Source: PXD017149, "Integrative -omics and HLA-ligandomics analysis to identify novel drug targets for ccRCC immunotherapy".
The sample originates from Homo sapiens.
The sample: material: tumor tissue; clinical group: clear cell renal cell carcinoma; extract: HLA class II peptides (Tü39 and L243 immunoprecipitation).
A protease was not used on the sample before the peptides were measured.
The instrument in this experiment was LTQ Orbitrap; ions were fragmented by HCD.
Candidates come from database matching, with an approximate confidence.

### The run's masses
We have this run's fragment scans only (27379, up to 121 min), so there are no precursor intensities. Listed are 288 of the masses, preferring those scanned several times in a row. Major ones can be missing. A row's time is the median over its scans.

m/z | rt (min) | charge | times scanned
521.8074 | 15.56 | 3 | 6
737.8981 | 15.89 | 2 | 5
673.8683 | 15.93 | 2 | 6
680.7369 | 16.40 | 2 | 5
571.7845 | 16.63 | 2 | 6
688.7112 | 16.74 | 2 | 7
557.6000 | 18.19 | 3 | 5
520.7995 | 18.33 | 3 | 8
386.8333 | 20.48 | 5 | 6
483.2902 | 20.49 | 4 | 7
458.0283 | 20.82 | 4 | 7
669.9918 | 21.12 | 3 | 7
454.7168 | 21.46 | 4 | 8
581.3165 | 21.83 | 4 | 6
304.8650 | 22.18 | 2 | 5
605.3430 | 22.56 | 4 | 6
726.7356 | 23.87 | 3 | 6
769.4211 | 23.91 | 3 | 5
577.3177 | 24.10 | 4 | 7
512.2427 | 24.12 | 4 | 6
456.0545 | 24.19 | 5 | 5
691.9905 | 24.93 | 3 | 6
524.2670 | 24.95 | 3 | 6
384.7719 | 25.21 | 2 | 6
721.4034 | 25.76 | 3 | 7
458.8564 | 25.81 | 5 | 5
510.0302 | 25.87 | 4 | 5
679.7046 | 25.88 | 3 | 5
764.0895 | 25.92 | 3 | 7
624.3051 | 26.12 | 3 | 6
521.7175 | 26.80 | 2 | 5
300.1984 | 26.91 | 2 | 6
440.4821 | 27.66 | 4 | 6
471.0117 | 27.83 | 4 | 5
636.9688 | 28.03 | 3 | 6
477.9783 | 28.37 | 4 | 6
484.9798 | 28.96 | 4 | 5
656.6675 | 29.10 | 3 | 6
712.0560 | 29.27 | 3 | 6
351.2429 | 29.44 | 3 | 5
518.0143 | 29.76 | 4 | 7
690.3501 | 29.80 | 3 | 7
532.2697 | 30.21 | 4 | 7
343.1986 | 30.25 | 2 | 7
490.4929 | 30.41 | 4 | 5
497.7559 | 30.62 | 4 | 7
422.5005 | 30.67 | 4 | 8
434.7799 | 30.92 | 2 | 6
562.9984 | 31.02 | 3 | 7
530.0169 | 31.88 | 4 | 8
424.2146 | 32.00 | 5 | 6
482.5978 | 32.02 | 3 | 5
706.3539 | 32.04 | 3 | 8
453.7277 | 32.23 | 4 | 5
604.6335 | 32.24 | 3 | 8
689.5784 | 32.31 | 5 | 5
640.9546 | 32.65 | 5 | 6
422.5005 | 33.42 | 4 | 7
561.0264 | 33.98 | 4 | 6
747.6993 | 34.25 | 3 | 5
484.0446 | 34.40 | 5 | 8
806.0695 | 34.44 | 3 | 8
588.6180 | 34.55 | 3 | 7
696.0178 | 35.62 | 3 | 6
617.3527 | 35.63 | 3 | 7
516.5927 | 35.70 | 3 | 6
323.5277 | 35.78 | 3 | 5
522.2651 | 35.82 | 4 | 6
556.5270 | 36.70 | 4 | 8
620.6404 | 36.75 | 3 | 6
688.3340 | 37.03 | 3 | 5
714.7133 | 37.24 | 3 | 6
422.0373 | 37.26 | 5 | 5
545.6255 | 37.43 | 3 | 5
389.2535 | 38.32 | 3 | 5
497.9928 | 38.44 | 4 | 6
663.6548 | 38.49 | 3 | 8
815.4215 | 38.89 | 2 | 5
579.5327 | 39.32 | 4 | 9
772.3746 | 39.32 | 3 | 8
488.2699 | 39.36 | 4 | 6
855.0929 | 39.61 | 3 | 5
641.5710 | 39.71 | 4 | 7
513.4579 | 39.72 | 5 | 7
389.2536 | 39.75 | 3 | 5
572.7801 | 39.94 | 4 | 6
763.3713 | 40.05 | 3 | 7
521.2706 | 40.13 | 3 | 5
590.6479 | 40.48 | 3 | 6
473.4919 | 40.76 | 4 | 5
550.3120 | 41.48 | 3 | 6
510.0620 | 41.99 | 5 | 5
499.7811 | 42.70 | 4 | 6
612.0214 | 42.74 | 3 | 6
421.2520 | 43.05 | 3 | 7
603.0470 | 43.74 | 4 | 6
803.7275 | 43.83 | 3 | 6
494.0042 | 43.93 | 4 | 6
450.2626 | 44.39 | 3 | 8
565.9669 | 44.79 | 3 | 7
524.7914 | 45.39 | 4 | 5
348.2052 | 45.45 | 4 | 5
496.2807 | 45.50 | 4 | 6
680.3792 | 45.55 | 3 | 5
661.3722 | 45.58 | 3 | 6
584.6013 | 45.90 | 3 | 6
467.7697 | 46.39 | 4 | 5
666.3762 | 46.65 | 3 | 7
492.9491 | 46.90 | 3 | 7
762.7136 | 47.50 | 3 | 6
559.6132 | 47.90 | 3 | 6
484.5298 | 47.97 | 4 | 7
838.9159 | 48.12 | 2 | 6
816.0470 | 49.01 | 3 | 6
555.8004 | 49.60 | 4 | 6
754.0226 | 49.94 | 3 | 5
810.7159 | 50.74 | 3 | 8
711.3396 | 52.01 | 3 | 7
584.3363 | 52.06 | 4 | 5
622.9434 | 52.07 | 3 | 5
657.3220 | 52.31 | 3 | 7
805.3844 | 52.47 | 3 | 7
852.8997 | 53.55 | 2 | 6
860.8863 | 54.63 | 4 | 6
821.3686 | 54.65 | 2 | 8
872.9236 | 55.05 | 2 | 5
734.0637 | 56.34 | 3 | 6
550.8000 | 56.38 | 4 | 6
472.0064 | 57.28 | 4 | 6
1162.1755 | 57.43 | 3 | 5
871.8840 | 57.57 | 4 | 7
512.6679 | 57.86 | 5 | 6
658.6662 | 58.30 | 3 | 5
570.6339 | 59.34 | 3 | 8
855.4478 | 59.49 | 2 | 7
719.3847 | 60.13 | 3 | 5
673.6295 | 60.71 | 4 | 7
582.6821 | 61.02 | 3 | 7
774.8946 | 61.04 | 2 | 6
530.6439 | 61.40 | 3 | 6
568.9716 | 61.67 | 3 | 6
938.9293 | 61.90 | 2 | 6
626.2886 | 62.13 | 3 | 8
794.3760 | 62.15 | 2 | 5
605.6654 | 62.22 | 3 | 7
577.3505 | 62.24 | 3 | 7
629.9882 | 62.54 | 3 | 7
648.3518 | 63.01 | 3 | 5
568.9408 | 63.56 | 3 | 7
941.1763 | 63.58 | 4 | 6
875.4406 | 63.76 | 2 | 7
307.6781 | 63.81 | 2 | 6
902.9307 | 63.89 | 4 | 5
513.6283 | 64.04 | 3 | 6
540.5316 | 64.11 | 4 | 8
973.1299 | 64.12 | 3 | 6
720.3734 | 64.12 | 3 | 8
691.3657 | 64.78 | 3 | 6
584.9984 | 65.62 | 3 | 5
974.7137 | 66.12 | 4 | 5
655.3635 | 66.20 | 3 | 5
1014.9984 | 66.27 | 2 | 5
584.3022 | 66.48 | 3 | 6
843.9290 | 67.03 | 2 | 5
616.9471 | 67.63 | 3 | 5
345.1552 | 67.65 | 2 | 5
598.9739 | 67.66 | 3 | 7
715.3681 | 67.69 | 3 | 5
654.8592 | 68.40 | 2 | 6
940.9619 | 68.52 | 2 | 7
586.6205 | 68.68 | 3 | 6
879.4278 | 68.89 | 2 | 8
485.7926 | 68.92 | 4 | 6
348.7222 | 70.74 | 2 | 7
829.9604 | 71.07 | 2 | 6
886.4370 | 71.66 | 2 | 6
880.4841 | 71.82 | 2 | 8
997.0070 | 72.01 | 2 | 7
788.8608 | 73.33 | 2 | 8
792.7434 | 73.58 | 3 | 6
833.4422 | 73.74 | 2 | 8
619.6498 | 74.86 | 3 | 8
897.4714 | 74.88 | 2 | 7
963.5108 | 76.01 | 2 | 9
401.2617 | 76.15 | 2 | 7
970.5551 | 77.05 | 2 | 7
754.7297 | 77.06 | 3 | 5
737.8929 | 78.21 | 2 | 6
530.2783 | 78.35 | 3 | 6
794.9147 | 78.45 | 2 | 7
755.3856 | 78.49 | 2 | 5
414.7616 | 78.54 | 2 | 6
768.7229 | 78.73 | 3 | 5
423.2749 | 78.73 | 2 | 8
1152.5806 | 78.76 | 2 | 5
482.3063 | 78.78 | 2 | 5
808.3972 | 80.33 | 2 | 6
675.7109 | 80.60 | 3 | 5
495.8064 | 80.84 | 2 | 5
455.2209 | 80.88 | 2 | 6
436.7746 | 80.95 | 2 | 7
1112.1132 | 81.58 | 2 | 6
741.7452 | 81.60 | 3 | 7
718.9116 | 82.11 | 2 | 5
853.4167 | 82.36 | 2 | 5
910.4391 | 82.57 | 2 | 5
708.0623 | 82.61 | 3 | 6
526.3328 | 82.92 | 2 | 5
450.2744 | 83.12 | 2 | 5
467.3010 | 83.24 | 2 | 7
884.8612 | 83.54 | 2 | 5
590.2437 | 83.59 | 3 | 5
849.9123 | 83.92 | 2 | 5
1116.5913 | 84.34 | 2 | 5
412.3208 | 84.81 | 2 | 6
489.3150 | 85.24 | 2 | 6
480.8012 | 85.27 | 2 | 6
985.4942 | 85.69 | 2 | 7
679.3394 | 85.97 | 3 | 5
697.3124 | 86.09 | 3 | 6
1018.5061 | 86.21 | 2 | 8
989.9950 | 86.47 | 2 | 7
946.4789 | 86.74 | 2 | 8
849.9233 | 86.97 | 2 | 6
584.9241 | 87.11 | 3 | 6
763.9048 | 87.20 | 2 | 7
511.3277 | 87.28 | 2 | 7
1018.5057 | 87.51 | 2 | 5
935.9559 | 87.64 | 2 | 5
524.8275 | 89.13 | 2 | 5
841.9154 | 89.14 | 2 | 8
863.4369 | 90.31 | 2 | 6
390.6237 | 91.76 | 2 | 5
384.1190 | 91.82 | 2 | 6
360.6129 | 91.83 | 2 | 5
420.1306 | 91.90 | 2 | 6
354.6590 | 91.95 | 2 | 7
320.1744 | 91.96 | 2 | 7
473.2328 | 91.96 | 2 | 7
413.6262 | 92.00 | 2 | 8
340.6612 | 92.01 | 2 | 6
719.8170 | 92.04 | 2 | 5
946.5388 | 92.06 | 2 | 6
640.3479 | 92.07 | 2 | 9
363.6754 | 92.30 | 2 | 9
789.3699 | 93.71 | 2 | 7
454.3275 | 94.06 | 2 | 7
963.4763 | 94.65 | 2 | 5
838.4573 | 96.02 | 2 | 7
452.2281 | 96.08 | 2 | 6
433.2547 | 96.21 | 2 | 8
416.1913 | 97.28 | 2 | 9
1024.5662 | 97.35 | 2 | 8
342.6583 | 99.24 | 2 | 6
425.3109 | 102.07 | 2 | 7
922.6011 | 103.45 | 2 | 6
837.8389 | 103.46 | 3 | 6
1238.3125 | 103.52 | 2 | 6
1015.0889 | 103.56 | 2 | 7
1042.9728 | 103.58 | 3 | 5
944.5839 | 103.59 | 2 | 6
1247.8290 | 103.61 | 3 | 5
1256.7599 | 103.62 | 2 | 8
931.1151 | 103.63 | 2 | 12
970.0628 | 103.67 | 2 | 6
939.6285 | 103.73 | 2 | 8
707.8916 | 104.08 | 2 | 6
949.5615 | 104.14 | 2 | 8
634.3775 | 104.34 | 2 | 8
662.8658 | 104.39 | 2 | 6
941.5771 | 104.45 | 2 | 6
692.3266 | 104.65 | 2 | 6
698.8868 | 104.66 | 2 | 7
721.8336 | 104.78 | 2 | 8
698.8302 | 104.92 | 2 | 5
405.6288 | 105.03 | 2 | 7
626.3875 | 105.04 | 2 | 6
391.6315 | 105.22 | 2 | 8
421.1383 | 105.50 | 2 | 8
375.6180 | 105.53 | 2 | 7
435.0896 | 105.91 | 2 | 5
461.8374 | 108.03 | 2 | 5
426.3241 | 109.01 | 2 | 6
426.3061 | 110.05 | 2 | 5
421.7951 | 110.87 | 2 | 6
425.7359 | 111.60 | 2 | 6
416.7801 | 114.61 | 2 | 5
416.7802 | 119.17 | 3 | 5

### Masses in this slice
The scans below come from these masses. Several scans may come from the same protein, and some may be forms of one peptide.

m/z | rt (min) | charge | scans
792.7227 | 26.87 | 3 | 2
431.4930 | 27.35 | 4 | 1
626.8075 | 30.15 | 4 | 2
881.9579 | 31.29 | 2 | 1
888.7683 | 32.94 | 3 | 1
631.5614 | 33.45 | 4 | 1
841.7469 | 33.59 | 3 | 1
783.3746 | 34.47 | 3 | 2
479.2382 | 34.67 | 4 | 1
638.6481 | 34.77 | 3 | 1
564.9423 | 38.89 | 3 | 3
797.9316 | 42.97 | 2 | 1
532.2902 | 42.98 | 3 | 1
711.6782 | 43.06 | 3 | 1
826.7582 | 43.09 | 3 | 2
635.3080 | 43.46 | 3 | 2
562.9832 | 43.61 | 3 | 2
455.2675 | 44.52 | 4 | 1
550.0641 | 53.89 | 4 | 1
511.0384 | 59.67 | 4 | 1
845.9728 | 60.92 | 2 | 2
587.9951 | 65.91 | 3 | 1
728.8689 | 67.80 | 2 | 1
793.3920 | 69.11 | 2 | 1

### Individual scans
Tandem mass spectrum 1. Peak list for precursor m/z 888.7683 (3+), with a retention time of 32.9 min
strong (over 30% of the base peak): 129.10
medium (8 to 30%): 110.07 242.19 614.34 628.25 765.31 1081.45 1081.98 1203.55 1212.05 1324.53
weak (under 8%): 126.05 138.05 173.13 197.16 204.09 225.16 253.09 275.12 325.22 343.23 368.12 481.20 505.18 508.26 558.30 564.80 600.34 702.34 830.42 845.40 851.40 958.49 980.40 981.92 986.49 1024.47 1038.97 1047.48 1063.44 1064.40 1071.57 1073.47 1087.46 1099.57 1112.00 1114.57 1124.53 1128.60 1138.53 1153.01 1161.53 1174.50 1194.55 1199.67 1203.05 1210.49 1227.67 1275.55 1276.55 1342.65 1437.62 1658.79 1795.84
Peak annotations:
- 628.25: y5
- 765.31: y6 +H
- 980.40: y8 +SQ
- 1081.45: y9 +T
- 1210.49: y10 +E
- 1324.53: y11 +N
- 1437.62: y12 +I
- 1047.48: y18++
- 1112.00: y19++ +E
- 1161.53: y20++ +V
- 1212.05: y21++ +T
- 242.19: b2 +IK
- 343.23: b3 +T
- 1128.60: b10
- 564.80: b10++
- 1227.67: b11 +V
- 614.34: b11++
- 1063.44: y9-H2O
- 1038.97: y18-NH3++
- 1153.01: y20-NH3++
- 1203.05: y21-H2O++
- 1203.55: y21-NH3++
- 225.16: b2-NH3
- 325.22: b3-H2O
- 1199.67: a11
- 253.09: internal HD
- 275.12: internal HH
- 368.12: internal HDD
- 481.20: internal HDDL
- 505.18: internal HHDD
- 110.07: Imm-H
Best hit: IKTVETRDGQVINETSQHHDDLE
Match probability: 99%
Alternative assignments: -

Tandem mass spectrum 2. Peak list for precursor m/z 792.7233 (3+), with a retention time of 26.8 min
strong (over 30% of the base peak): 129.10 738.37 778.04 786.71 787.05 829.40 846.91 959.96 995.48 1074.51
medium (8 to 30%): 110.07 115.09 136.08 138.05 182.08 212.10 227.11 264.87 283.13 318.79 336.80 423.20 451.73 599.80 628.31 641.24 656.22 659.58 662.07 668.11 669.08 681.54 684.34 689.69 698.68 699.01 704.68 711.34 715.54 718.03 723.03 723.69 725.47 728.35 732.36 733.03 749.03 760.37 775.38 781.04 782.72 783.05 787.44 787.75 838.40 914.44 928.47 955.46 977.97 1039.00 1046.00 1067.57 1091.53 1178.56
Peak annotations:
- 182.08: y1 +Y
- 283.13: y2 +T
- 728.35: y6
- 829.40: y7 +T
- 928.47: y8 +V
- 1091.53: y9 +Y
- 1178.56: y10 +S
- 846.91: y15++
- 212.10: b3 +GGP
- 684.34: b8
- 955.46: b11 +PSS
- 599.80: b13++ +SR
- 1074.51: y9-NH3
- 838.40: y15-NH3++
- 959.96: y17-NH3++
- 995.48: y18-NH3++
- 1046.00: y19-NH3++
- 423.20: b6-H2O
- 1039.00: b21-NH3++
- 786.71: precursor-H2O+++
- 787.05: precursor-NH3+++
- 136.08: Imm-Y
Best hit: GGPGTASRPSSSRSYVTTSTRTY
Match probability: 90%
Alternative assignments: -

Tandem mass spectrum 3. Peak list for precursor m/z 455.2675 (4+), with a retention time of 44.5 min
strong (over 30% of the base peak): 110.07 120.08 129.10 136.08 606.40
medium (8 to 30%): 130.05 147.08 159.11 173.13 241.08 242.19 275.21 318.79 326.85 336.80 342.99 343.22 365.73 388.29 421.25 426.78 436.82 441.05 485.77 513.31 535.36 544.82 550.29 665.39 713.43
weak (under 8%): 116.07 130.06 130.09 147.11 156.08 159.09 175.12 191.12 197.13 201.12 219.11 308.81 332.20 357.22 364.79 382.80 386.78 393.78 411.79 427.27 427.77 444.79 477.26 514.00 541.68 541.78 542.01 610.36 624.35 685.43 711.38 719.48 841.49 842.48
Peak annotations:
- 147.11: y1 +K
- 275.21: y2 +K
- 388.29: y3 +L
- 535.36: y4 +F
- 606.40: y5 +A
- 719.48: y6 +I
- 513.31: b4
- 713.43: b6 +SL
- 357.22: b6++
- 841.49: b7 +Q
- 421.25: b7++
- 485.77: b8++ +E
- 550.29: b9++ +E
- 129.10: y1-H2O
- 130.09: y1-NH3
- 477.26: b8-NH3++
- 541.78: b9-NH3++
- 685.43: a6
- 332.20: internal IAF
- 120.08: Imm-F
Best hit: RKVESLQEEIAFLKK
Match probability: 99%
Alternative assignments: -

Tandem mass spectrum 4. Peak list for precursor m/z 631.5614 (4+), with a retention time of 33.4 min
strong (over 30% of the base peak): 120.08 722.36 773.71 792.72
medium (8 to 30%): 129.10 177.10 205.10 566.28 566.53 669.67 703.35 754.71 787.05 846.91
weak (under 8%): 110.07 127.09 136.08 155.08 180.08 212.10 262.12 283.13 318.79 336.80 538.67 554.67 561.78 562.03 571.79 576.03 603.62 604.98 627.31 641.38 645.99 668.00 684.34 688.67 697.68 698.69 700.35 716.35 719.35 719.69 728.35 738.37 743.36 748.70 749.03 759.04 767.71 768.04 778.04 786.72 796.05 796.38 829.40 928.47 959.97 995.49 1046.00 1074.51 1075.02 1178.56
Against scan 2, this peptide measures about 147.07 Da heavier. The peaks in common include that scan's y2, y6, y7, y10 and y15++.
Peak annotations:
- 283.13: y2 +TY
- 627.31: y5 +STR
- 728.35: y6 +T
- 829.40: y7 +T
- 1178.56: y10 +SYV
- 846.91: y15++
- 645.99: y17+++ +SR
- 669.67: y18+++ +A
- 703.35: y19+++ +T
- 722.36: y20+++ +G
- 754.71: y21+++ +P
- 566.28: y21++++
- 773.71: y22+++ +G
- 792.72: y23+++ +G
- 205.10: b2 +FG
- 262.12: b3 +G
- 1074.51: y9-NH3
- 959.97: y17-NH3++
- 995.49: y18-NH3++
- 1046.00: y19-NH3++
- 177.10: a2
- 127.09: internal GP-CO
- 155.08: internal GP
- 212.10: internal GGP
- 120.08: Imm-F
- 136.08: Imm-Y
- 566.53: y21++++ iso1
Best hit: FGGPGTASRPSSSRSYVTTSTRTY
Match probability: 99%
Alternative assignments: -

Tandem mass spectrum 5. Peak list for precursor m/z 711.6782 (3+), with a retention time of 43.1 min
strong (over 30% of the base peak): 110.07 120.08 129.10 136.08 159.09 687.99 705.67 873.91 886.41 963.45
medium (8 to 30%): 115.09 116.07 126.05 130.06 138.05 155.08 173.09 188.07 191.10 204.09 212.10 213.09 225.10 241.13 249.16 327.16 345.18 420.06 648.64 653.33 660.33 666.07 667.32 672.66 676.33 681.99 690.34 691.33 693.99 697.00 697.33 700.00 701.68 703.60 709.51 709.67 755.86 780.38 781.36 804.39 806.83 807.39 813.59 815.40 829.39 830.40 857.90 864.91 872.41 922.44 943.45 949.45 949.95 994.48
Peak annotations:
- 191.10: y2 +TA
- 345.18: y4 +PG
- 830.40: y16++
- 873.91: y17++ +S
- 660.33: b6
- 943.45: b17++
- 173.09: y2-H2O
- 327.16: y4-H2O
- 864.91: y17-H2O++
- 213.09: b2-H2O
- 690.34: b12-NH3++
- 755.86: b13-NH3++
- 829.39: b14-NH3++
- 857.90: b15-NH3++
- 886.41: b16-NH3++
- 963.45: b18-NH3++
- 705.67: precursor-H2O+++
- 212.10: internal GGP
- 120.08: Imm-F
- 136.08: Imm-Y
Best hit: [Acetyl]-STRSVSSSSYRRMFGGPGTA
Match probability: 90%
Alternative assignments: -

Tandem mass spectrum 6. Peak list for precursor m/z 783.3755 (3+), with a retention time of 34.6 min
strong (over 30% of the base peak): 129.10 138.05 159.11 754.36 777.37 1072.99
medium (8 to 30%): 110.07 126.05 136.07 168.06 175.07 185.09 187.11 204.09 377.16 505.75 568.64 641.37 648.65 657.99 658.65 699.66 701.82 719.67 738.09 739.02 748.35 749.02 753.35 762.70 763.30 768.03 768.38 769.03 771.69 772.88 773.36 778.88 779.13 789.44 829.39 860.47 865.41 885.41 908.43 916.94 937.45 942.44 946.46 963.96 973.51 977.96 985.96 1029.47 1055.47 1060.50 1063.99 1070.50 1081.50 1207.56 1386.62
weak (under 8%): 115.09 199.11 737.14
Peak annotations:
- 377.16: y4
- 946.46: y10
- 1060.50: y12 +GG
- 1207.56: y13 +F
- 1081.50: y21++
- 754.36: y22+++ +V
- 187.11: b2 +SV
- 505.75: b9++
- 701.82: b13++
- 778.88: b15++ +PG
- 829.39: b16++ +T
- 908.43: b18++ +AS
- 175.07: y2-H2O
- 942.44: y18-NH3++
- 985.96: y19-NH3++
- 1029.47: y20-NH3++
- 1072.99: y21-NH3++
- 977.96: b19-NH3++
- 159.11: a2
- 777.37: precursor-H2O+++
- 185.09: internal PS
- 136.07: Imm-Y
Best hit: SVSSSSYRRMFGGPGTASRPSSS
Match probability: 90%
Alternative assignments: -

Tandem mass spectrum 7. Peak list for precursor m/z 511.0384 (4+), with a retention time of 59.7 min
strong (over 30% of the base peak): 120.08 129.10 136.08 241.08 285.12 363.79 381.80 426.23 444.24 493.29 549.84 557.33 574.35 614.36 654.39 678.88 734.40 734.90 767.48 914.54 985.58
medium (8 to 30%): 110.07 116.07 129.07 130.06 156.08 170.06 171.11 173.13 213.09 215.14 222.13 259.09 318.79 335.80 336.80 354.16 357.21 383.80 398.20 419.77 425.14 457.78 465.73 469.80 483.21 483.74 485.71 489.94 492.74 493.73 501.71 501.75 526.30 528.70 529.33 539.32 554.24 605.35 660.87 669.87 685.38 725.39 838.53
Peak annotations:
- 285.12: y2 +HE
- 398.20: y3 +L
- 526.30: y4 +K
- 654.39: y5 +K
- 767.48: y6 +L
- 914.54: y7 +F
- 457.78: y7++
- 985.58: y8 +A
- 493.29: y8++
- 549.84: y9++ +I
- 614.36: y10++ +E
- 678.88: y11++ +E
- 357.21: b3 +KVE
- 444.24: b4 +S
- 557.33: b5 +L
- 685.38: b6 +Q
- 605.35: y10-H2O++
- 669.87: y11-H2O++
- 734.40: y12-NH3++
- 426.23: b4-H2O
- 539.32: b5-H2O
- 529.33: a5
- 241.08: internal EE-H2O
- 259.09: internal EE
- 110.07: Imm-H
- 120.08: Imm-F
- 734.90: y12-NH3++ iso1
Best hit: KVESLQEEIAFLKKLHE
Match probability: 99%
Alternative assignments: -

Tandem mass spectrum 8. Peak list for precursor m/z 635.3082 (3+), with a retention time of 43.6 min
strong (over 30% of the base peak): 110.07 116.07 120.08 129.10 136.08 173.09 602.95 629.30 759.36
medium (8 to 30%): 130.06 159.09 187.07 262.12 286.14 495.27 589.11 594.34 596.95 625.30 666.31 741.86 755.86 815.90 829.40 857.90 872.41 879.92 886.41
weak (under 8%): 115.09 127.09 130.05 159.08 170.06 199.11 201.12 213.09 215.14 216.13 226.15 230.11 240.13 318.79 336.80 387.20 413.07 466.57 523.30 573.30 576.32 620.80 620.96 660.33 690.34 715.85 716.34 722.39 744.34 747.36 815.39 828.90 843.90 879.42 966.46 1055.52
Against scan 5, this peptide measures about 229.11 Da lighter. The peaks in common include that scan's b6. Shifted by that mass, divided by the ion's charge: scan 5's y4 to 116.07 (y1 here), y16++ to 715.85 (y13++ here), y17++ to 759.36 (y14++ here).
Peak annotations:
- 116.07: y1 +P
- 173.09: y2 +G
- 230.11: y3 +G
- 666.31: y12++
- 715.85: y13++ +V
- 759.36: y14++ +S
- 130.05: b1 +[Acetyl]-S
- 387.20: b3 +TR
- 573.30: b5 +SV
- 660.33: b6 +S
- 747.36: b7 +S
- 620.80: b11++
- 966.46: y8-NH3
- 879.42: y16-NH3++
- 213.09: b2-H2O
- 690.34: b12-NH3++
- 755.86: b13-NH3++
- 828.90: b14-H2O++
- 829.40: b14-NH3++
- 857.90: b15-NH3++
- 886.41: b16-NH3++
- 629.30: precursor-H2O+++
- 262.12: internal FGG
- 120.08: Imm-F
- 136.08: Imm-Y
- 879.92: y16-NH3++ iso1
Best hit: [Acetyl]-STRSVSSSSYRRMFGGP
Match probability: 99%
Alternative assignments: -

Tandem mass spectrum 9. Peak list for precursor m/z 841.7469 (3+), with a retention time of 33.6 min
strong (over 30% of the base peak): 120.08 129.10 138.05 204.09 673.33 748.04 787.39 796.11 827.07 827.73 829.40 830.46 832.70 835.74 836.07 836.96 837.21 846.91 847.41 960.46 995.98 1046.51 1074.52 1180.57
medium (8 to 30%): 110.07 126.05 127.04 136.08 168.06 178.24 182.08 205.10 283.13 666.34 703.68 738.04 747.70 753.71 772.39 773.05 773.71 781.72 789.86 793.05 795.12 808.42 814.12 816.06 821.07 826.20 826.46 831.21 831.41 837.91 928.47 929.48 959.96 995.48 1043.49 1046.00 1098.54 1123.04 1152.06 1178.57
The same neutral mass as scan 4, at another charge and at about the same time. The peaks in common include scan 4's b2, y2, y7, y10, y15++ and y22+++.
Peak annotations:
- 182.08: y1 +Y
- 283.13: y2 +T
- 829.40: y7
- 1178.57: y10 +SYV
- 846.91: y15++
- 773.71: y22+++
- 205.10: b2 +FG
- 831.41: b9
- 928.47: b10 +P
- 673.33: b14++
- 1074.52: y9-NH3
- 837.91: y15-H2O++
- 959.96: y17-NH3++
- 995.48: y18-NH3++
- 1046.00: y19-NH3++
- 1123.04: y21-NH3++
- 789.86: b16-NH3++
- 835.74: precursor-H2O+++
- 836.07: precursor-NH3+++
- 120.08: Imm-F
- 136.08: Imm-Y
- 960.46: y17-NH3++ iso1
- 995.98: y18-NH3++ iso1
- 1046.51: y19-NH3++ iso1
Best hit: FGGPGTASRPSSSRSYVTTSTRTY
Match probability: 90%
Alternative assignments: -

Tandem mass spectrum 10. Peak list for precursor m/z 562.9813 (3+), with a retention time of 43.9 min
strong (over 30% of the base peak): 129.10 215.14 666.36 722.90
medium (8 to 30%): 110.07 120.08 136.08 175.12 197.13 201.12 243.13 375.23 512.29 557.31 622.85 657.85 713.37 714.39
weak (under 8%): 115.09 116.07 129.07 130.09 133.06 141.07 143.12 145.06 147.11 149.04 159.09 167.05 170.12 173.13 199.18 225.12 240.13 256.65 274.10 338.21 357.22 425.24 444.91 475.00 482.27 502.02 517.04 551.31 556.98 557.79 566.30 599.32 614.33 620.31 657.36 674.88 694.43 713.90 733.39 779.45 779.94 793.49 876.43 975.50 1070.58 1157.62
Peak annotations:
- 175.12: y1 +R
- 375.23: y3 +SL
- 512.29: y4 +H
- 256.65: y4++
- 599.32: y5 +S
- 713.37: y6 +N
- 876.43: y7 +Y
- 975.50: y8 +V
- 566.30: y9++ +R
- 622.85: y10++ +I
- 666.36: y11++ +S
- 722.90: y12++ +I
- 482.27: y12+++
- 779.45: y13++ +I
- 243.13: b2 +EI
- 357.22: y3-H2O
- 557.79: y9-NH3++
- 614.33: y10-NH3++
- 657.36: y11-H2O++
- 657.85: y11-NH3++
- 713.90: y12-H2O++
- 714.39: y12-NH3++
- 225.12: b2-H2O
- 338.21: b3-H2O
- 425.24: b4-H2O
- 694.43: b6-H2O
- 793.49: b7-H2O
- 1157.62: b10-H2O
- 215.14: a2
- 556.98: precursor-H2O+++
- 173.13: internal IS-CO
- 201.12: internal IS
- 110.07: Imm-H
- 136.08: Imm-Y
- 557.31: precursor-H2O+++ iso1
- 779.94: y13++ iso1
Best hit: EIISIRVYNSHSLR
Match probability: 99%
Alternative assignments: -

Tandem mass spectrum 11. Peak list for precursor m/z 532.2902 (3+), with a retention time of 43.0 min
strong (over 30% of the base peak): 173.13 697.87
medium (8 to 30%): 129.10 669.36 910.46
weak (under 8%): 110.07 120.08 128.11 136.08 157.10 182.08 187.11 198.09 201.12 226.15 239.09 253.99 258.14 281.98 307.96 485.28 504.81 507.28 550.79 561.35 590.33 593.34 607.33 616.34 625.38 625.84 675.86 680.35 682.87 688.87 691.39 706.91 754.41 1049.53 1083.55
Peak annotations:
- 182.08: y1 +Y
- 910.46: y8
- 590.33: y10++ +LR
- 625.84: y11++ +A
- 669.36: y12++ +S
- 697.87: y13++ +G
- 754.41: y14++ +L
- 201.12: b2 +SL
- 258.14: b3 +G
- 607.33: b12++
- 1049.53: y9-NH3
- 688.87: y13-H2O++
- 173.13: a2
- 136.08: Imm-Y
Best hit: SLGSALRPSTSRSLY
Match probability: 99%
Alternative assignments: -

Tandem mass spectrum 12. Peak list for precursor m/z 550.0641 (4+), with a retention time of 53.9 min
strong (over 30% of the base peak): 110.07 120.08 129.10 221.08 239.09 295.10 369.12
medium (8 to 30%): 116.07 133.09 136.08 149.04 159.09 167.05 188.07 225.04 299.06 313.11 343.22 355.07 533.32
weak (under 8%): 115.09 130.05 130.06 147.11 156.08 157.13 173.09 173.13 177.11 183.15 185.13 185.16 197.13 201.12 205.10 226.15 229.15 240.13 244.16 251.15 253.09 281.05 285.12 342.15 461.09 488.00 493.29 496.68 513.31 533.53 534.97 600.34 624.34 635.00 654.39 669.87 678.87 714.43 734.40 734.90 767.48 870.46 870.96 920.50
Relative to scan 7, this peptide measures about 156.10 Da heavier. Shared peaks include that scan's y2, y5, y6, y8++ and y11++. Shifted by that mass: scan 7's b3 to 513.31 (b4 here), b4 to 600.34 (b5 here).
Peak annotations:
- 285.12: y2 +HE
- 654.39: y5 +KKL
- 767.48: y6 +L
- 493.29: y8++ +AF
- 678.87: y11++ +EEI
- 513.31: b4
- 600.34: b5 +S
- 130.05: y1-H2O
- 669.87: y11-H2O++
- 734.40: y12-NH3++
- 110.07: Imm-H
- 120.08: Imm-F
- 734.90: y12-NH3++ iso1
Best hit: RKVESLQEEIAFLKKLHE
Match probability: 90%
Alternative assignments: -

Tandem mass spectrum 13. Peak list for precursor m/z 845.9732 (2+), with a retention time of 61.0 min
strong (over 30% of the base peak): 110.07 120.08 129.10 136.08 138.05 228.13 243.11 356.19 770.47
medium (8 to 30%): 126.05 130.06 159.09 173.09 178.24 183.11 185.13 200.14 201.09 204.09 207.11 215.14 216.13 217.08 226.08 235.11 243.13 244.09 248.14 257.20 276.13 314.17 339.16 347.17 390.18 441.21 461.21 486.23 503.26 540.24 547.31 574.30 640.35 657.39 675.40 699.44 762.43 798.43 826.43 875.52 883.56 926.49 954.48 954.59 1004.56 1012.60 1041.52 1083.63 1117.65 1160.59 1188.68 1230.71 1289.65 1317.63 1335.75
Peak annotations:
- 547.31: y5
- 675.40: y6 +K
- 762.43: y7 +S
- 875.52: y8 +L
- 1004.56: y9 +E
- 1117.65: y10 +L
- 1188.68: y11 +A
- 1335.75: y12 +F
- 228.13: b2 +IN
- 356.19: b3 +Q
- 503.26: b4 +F
- 574.30: b5 +A
- 217.08: y2-H2O
- 657.39: y6-H2O
- 339.16: b3-NH3
- 486.23: b4-NH3
- 200.14: a2
- 314.17: internal ALE
- 347.17: internal QFA
- 390.18: internal NQF
- 120.08: Imm-F
Best hit: INQFALELSKKLAES
Match probability: 99%
Alternative assignments: -

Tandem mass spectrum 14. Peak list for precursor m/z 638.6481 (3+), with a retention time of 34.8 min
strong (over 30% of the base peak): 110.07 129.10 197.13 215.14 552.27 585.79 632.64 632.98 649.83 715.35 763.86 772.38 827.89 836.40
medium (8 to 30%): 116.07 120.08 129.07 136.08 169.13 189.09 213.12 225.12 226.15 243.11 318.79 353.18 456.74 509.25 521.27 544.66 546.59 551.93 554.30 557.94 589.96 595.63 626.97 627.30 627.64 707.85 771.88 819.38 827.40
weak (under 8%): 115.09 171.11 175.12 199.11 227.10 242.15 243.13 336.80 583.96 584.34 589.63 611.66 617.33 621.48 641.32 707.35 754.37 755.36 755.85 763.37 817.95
Peak annotations:
- 554.30: y4
- 456.74: y7++ +MAR
- 521.27: y8++ +E
- 585.79: y9++ +E
- 649.83: y10++ +K
- 715.35: y11++ +M
- 772.38: y12++ +N
- 836.40: y13++ +Q
- 557.94: y13+++
- 595.63: y14+++ +I
- 243.13: b2 +EI
- 641.32: y10-NH3++
- 763.37: y12-H2O++
- 763.86: y12-NH3++
- 827.40: y13-H2O++
- 827.89: y13-NH3++
- 225.12: b2-H2O
- 353.18: b3-H2O
- 215.14: a2
- 632.64: precursor-H2O+++
- 242.15: internal IQ
- 243.11: internal QN
- 110.07: Imm-H
- 632.98: precursor-H2O+++ iso1
Best hit: EIQNMKEEMARHLRE
Match probability: 99%
Alternative assignments: -

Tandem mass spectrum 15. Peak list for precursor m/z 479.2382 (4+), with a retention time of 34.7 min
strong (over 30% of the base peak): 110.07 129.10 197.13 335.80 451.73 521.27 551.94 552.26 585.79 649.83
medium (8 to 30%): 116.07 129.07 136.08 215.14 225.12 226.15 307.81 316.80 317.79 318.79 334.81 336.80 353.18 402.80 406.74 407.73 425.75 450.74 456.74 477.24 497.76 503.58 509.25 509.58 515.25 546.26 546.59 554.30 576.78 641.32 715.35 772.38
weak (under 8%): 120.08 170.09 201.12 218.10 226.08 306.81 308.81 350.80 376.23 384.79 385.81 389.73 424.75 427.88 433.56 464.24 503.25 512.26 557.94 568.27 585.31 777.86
The same neutral mass as scan 14, in a different charge state and at about the same time. Shared peaks include that scan's y4, y7++, y8++, y9++, y10++, y11++, y12++ and y13+++.
Peak annotations:
- 554.30: y4
- 456.74: y7++ +MAR
- 521.27: y8++ +E
- 585.79: y9++ +E
- 649.83: y10++ +K
- 433.56: y10+++
- 715.35: y11++ +M
- 477.24: y11+++
- 772.38: y12++ +N
- 515.25: y12+++
- 557.94: y13+++ +Q
- 512.26: y8-H2O++
- 576.78: y9-H2O++
- 641.32: y10-NH3++
- 225.12: b2-H2O
- 353.18: b3-H2O
- 215.14: a2
- 110.07: Imm-H
Best hit: EIQNMKEEMARHLRE
Match probability: 99%
Alternative assignments: -

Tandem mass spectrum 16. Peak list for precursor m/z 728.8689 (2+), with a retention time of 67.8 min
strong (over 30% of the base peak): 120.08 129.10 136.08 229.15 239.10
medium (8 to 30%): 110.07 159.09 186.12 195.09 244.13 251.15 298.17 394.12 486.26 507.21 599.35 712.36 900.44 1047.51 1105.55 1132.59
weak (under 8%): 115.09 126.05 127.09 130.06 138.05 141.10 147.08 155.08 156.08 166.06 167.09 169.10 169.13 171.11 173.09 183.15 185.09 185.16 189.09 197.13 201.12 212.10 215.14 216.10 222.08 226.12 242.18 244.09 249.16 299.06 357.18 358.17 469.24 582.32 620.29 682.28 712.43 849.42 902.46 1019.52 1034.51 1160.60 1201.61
Peak annotations:
- 239.10: y2 +YG
- 394.12: b3 +DDY
- 507.21: b4 +L
- 620.29: b5 +L
- 849.42: b7 +KT
- 1034.51: b9 +AN
- 1105.55: b10 +A
- 902.46: b8-H2O
- 1201.61: b11-NH3
- 358.17: internal TANA
- 136.08: Imm-Y
Best hit: DDYLLKTANAIYG
Match probability: 99%
Alternative assignments: -

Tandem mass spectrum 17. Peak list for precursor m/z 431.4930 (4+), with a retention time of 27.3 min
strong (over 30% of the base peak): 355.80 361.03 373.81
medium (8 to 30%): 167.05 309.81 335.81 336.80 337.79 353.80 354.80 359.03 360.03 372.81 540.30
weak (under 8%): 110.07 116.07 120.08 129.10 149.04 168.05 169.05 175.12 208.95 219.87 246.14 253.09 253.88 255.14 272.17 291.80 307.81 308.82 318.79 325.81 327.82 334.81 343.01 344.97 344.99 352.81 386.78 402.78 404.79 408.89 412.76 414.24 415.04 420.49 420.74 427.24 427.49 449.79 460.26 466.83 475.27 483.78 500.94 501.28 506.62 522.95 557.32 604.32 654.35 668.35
Peak annotations:
- 175.12: y1 +R
- 272.17: y2 +P
- 414.24: y7++
- 460.26: y11+++
- 408.89: b10+++
- 255.14: y2-NH3
- 483.78: y8-NH3++
- 557.32: y9-NH3++
- 604.32: b10-NH3++
- 668.35: b11-NH3++
- 427.24: precursor-NH3++++
- 120.08: Imm-F
- 427.49: precursor-NH3++++ iso1
Best hit: STRFTFRTARQVPR
Match probability: 90%
Alternative assignments: -

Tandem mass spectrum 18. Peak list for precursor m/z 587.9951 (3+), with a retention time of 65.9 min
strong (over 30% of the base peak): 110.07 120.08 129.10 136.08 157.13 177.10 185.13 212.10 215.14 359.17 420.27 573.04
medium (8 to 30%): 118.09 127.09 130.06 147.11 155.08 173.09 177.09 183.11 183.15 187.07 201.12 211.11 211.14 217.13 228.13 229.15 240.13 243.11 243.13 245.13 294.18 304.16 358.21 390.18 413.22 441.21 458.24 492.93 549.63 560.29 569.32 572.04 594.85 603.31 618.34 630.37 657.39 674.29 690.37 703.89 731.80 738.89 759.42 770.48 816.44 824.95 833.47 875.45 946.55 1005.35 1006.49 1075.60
Compared with scan 13, the neutral mass is about 71.03 Da heavier. Shared peaks include that scan's b2. Shifted by that mass: scan 13's y5 to 618.34 (y6 here), y7 to 833.47 (y8 here), y8 to 946.55 (y9 here), y9 to 1075.60 (y10 here).
Peak annotations:
- 177.09: y2 +SA
- 618.34: y6
- 833.47: y8 +SK
- 946.55: y9 +L
- 1075.60: y10 +E
- 594.85: y11++ +L
- 630.37: y12++ +A
- 703.89: y13++ +F
- 824.95: y15++ +NQ
- 228.13: b2 +IN
- 759.42: y14-NH3++
- 211.11: b2-NH3
- 390.18: internal NQF
- 120.08: Imm-F
Best hit: INQFALELSKKLAESA
Match probability: 99%
Alternative assignments: -

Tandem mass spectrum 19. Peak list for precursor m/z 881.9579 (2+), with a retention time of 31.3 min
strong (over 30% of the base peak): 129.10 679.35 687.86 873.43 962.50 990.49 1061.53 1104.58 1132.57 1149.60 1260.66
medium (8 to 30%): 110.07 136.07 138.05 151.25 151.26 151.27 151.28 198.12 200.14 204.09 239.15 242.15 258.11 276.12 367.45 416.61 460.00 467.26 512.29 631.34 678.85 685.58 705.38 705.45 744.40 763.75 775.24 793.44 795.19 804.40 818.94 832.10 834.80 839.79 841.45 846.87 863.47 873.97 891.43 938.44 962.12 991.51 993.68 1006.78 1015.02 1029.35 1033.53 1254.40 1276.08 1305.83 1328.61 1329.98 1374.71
Peak annotations:
- 276.12: y2 +QE
- 631.34: y5 +KNL
- 512.29: b4
- 804.40: b6 +YE
- 891.43: b7 +S
- 990.49: b8 +V
- 1061.53: b9 +A
- 1132.57: b10 +A
- 1260.66: b11 +K
- 1374.71: b12 +N
- 687.86: b12++
- 744.40: b13++ +L
- 258.11: y2-H2O
- 239.15: b2-NH3
- 678.85: b12-H2O++
- 679.35: b12-NH3++
- 962.50: a8
- 1033.53: a9
- 1104.58: a10
- 873.43: precursor-NH3++
- 200.14: internal AK
- 242.15: internal LQ
- 136.07: Imm-Y
Best hit: VRQQYESVAAKNLQE
Match probability: 99%
Alternative assignments: -

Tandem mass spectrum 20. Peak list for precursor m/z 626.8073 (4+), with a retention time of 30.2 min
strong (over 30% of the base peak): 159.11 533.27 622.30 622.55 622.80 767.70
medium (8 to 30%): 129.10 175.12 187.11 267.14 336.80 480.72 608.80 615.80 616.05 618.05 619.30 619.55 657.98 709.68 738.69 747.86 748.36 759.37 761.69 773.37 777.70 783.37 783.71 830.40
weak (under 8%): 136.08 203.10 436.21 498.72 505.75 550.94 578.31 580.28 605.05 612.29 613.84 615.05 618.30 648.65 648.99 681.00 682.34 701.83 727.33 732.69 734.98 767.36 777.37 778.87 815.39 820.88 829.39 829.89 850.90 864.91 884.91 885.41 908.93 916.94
Compared with scan 6, the neutral mass is about 156.10 Da heavier. The peaks in common include scan 6's b2, b9++, b13++, b15++ and b16++. Shifted by that mass: scan 6's y4 to 533.27 (y5 here).
Peak annotations:
- 175.12: y1 +R
- 436.21: y4 +SSS
- 533.27: y5 +P
- 267.14: y5++
- 608.80: y13++
- 682.34: y14++ +F
- 747.86: y15++ +M
- 550.94: y16+++ +R
- 773.37: y22+++
- 580.28: y22++++
- 605.05: y23++++ +V
- 187.11: b2 +SV
- 505.75: b9++
- 701.83: b13++
- 778.87: b15++ +PG
- 829.39: b16++ +T
- 864.91: b17++ +A
- 657.98: b19+++ +SR
- 748.36: b22+++ +PSS
- 777.37: b23+++ +S
- 759.37: y7-NH3
- 830.40: y8-NH3
- 820.88: b16-NH3++
- 159.11: a2
- 622.30: precursor-H2O++++
- 622.55: precursor-NH3++++
- 136.08: Imm-Y
- 622.80: precursor-NH3++++ iso1
- 777.70: b23+++ iso1
- 829.89: b16++ iso1
Best hit: SVSSSSYRRMFGGPGTASRPSSSR
Match probability: 99%
Alternative assignments: -

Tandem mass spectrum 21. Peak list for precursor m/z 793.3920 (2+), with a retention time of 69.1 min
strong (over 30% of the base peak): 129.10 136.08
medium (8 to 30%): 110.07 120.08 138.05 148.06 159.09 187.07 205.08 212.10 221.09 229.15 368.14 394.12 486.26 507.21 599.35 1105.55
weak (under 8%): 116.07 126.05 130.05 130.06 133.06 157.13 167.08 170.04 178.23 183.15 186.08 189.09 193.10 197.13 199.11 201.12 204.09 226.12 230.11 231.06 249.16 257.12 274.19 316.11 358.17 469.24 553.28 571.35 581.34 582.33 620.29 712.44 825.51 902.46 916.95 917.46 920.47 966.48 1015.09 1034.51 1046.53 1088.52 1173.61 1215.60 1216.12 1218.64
Relative to scan 16, this peptide measures about 129.05 Da heavier. The peaks in common include that scan's b3, b4, b5, b9 and b10. Moved by the same mass: that scan's y2 to 368.14 (y3 here).
Peak annotations:
- 148.06: y1 +E
- 205.08: y2 +G
- 368.14: y3 +Y
- 966.48: y9
- 231.06: b2 +DD
- 394.12: b3 +Y
- 507.21: b4 +L
- 620.29: b5 +L
- 920.47: b8 +KTA
- 1034.51: b9 +N
- 1105.55: b10 +A
- 553.28: b10++
- 1218.64: b11 +I
- 130.05: y1-H2O
- 187.07: y2-H2O
- 902.46: b8-H2O
- 1088.52: b10-NH3
- 193.10: internal YG-CO
- 221.09: internal YG
- 257.12: internal ANA
- 358.17: internal TANA
- 136.08: Imm-Y
Best hit: DDYLLKTANAIYGE
Match probability: 99%
Alternative assignments: -

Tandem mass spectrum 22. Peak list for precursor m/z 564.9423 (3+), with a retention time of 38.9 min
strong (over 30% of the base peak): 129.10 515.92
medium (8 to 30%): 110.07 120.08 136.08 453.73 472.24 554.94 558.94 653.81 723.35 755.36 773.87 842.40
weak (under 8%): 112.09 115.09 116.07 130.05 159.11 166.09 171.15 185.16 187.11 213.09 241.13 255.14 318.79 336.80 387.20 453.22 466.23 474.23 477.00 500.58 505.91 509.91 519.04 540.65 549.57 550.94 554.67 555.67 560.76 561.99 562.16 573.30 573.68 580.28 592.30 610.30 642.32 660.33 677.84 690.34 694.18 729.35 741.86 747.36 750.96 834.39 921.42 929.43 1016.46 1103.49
Compared with scan 8, this peptide measures about 211.10 Da lighter. Shared peaks include scan 8's b1, b3, b5, b6 and b7. Shifted by that mass, divided by the ion's charge: that scan's y12++ to 560.76 (y9++ here), y13++ to 610.30 (y10++ here), y14++ to 653.81 (y11++ here).
Peak annotations:
- 166.09: y1 +F
- 453.22: y3 +RM
- 560.76: y9++
- 610.30: y10++ +V
- 653.81: y11++ +S
- 130.05: b1 +[Acetyl]-S
- 387.20: b3 +TR
- 474.23: b4 +S
- 573.30: b5 +V
- 660.33: b6 +S
- 747.36: b7 +S
- 834.39: b8 +S
- 921.42: b9 +S
- 592.30: y4-NH3
- 755.36: y5-NH3
- 842.40: y6-NH3
- 929.43: y7-NH3
- 1016.46: y8-NH3
- 1103.49: y9-NH3
- 723.35: y12-NH3++
- 773.87: y13-NH3++
- 213.09: b2-H2O
- 642.32: b6-H2O
- 729.35: b7-H2O
- 690.34: b12-NH3++
- 558.94: precursor-H2O+++
- 112.09: Imm-R-NH3
- 120.08: Imm-F
- 136.08: Imm-Y
Best hit: [Acetyl]-STRSVSSSSYRRMF
Match probability: 99%
Alternative assignments: -

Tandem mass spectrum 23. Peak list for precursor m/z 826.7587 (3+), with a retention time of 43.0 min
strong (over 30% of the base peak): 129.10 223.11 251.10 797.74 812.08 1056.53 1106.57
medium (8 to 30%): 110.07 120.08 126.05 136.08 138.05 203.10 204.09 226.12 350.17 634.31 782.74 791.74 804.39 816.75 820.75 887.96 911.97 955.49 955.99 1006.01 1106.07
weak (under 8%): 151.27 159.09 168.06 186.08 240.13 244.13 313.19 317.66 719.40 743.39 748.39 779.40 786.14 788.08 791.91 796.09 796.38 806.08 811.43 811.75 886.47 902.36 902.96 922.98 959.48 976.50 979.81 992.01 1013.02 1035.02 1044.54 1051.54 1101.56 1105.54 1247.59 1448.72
Peak annotations:
- 634.31: y6
- 317.66: y6++
- 791.91: y15++
- 743.39: y21+++
- 797.74: y22+++ +Y
- 251.10: b2 +SY
- 350.17: b3 +V
- 1247.59: b11
- 922.98: b17++
- 886.47: y8-NH3
- 1044.54: y10-NH3
- 1101.56: y11-NH3
- 911.97: y17-NH3++
- 955.49: y18-NH3++
- 1106.07: y21-NH3++
- 1006.01: b19-H2O++
- 1056.53: b20-H2O++
- 223.11: a2
- 820.75: precursor-H2O+++
- 136.08: Imm-Y
- 955.99: y18-NH3++ iso1
- 1106.57: y21-NH3++ iso1
Best hit: SYVTTSTRTYSLGSALRPSTSRS
Match probability: 60%
Alternative assignments: -

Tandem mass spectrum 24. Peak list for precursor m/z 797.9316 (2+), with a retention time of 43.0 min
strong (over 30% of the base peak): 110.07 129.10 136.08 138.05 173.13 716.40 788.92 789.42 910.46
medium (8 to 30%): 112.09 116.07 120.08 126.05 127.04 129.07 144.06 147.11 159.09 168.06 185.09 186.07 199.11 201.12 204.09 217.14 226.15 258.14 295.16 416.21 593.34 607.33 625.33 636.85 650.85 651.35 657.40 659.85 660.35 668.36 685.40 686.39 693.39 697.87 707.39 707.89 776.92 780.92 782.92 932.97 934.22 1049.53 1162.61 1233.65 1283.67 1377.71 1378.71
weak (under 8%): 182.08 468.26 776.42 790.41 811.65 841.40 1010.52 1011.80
The same neutral mass as scan 11, in a different charge state and at about the same time. Recurring here: scan 11's b2, b3, b12++, y1, y8 and y13++.
Peak annotations:
- 182.08: y1 +Y
- 295.16: y2 +L
- 625.33: y5 +SRS
- 910.46: y8 +PST
- 697.87: y13++
- 201.12: b2 +SL
- 258.14: b3 +G
- 416.21: b5 +SA
- 685.40: b7 +LR
- 607.33: b12++
- 650.85: b13++ +S
- 707.39: b14++ +L
- 1049.53: y9-NH3
- 1162.61: y10-NH3
- 1233.65: y11-NH3
- 660.35: y12-H2O++
- 1377.71: y13-NH3
- 668.36: b7-NH3
- 1283.67: b13-NH3
- 173.13: a2
- 657.40: a7
- 788.92: precursor-H2O++
- 185.09: internal PS
- 112.09: Imm-R-NH3
- 136.08: Imm-Y
- 651.35: b13++ iso1
- 707.89: b14++ iso1
- 789.42: precursor-H2O++ iso1
- 1378.71: y13-NH3 iso1
Best hit: SLGSALRPSTSRSLY
Match probability: 99%
Alternative assignments: -

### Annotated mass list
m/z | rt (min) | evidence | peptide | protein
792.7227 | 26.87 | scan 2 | GGPGTASRPSSSRSYVTTSTRTY | VIM
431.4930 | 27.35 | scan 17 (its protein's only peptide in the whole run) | STRFTFRTARQVPR | ISYNA1 (rests on one peptide)
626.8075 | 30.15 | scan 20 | SVSSSSYRRMFGGPGTASRPSSSR | VIM
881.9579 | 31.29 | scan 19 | VRQQYESVAAKNLQE | VIM
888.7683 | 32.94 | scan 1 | IKTVETRDGQVINETSQHHDDLE | VIM
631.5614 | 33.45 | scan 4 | FGGPGTASRPSSSRSYVTTSTRTY | VIM
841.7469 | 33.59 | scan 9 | FGGPGTASRPSSSRSYVTTSTRTY | VIM
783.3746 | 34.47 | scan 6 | SVSSSSYRRMFGGPGTASRPSSS | VIM
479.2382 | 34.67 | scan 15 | EIQNMKEEMARHLRE | VIM
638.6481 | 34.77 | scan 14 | EIQNMKEEMARHLRE | VIM
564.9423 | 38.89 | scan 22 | [Acetyl]-STRSVSSSSYRRMF | VIM
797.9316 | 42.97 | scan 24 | SLGSALRPSTSRSLY | VIM
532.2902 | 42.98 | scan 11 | SLGSALRPSTSRSLY | VIM
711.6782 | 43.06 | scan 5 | [Acetyl]-STRSVSSSSYRRMFGGPGTA | VIM
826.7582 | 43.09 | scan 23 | SYVTTSTRTYSLGSALRPSTSRS (uncertain) | VIM, if the peptide is right
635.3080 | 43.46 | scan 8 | [Acetyl]-STRSVSSSSYRRMFGGP | VIM
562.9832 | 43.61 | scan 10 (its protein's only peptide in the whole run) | EIISIRVYNSHSLR | MYOF (rests on one peptide)
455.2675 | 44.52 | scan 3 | RKVESLQEEIAFLKK | VIM
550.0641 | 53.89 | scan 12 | RKVESLQEEIAFLKKLHE | VIM
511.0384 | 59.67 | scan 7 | KVESLQEEIAFLKKLHE | VIM
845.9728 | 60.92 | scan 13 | INQFALELSKKLAES | SERPINB10
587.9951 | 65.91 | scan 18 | INQFALELSKKLAESA | SERPINB10
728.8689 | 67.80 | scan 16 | DDYLLKTANAIYG | SERPINB10
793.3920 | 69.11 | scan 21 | DDYLLKTANAIYGE | SERPINB10

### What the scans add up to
- Scans 1, 2, 3, 4, 5, 6, 7, 8, 9, 11, 12, 14, 15, 19, 20, 22 and 24: 14 peptides of Vimentin (VIM, P08670). These scans cover residues 2-53, 222-239, 272-286, 368-382 and 444-466 of its 466 residues. Scan 23 may belong here too.
- Scans 13, 16, 18 and 21: 4 peptides of Serpin B10 (SERPINB10, P48595). These scans cover residues 8-23 and 104-117 of its 397 residues.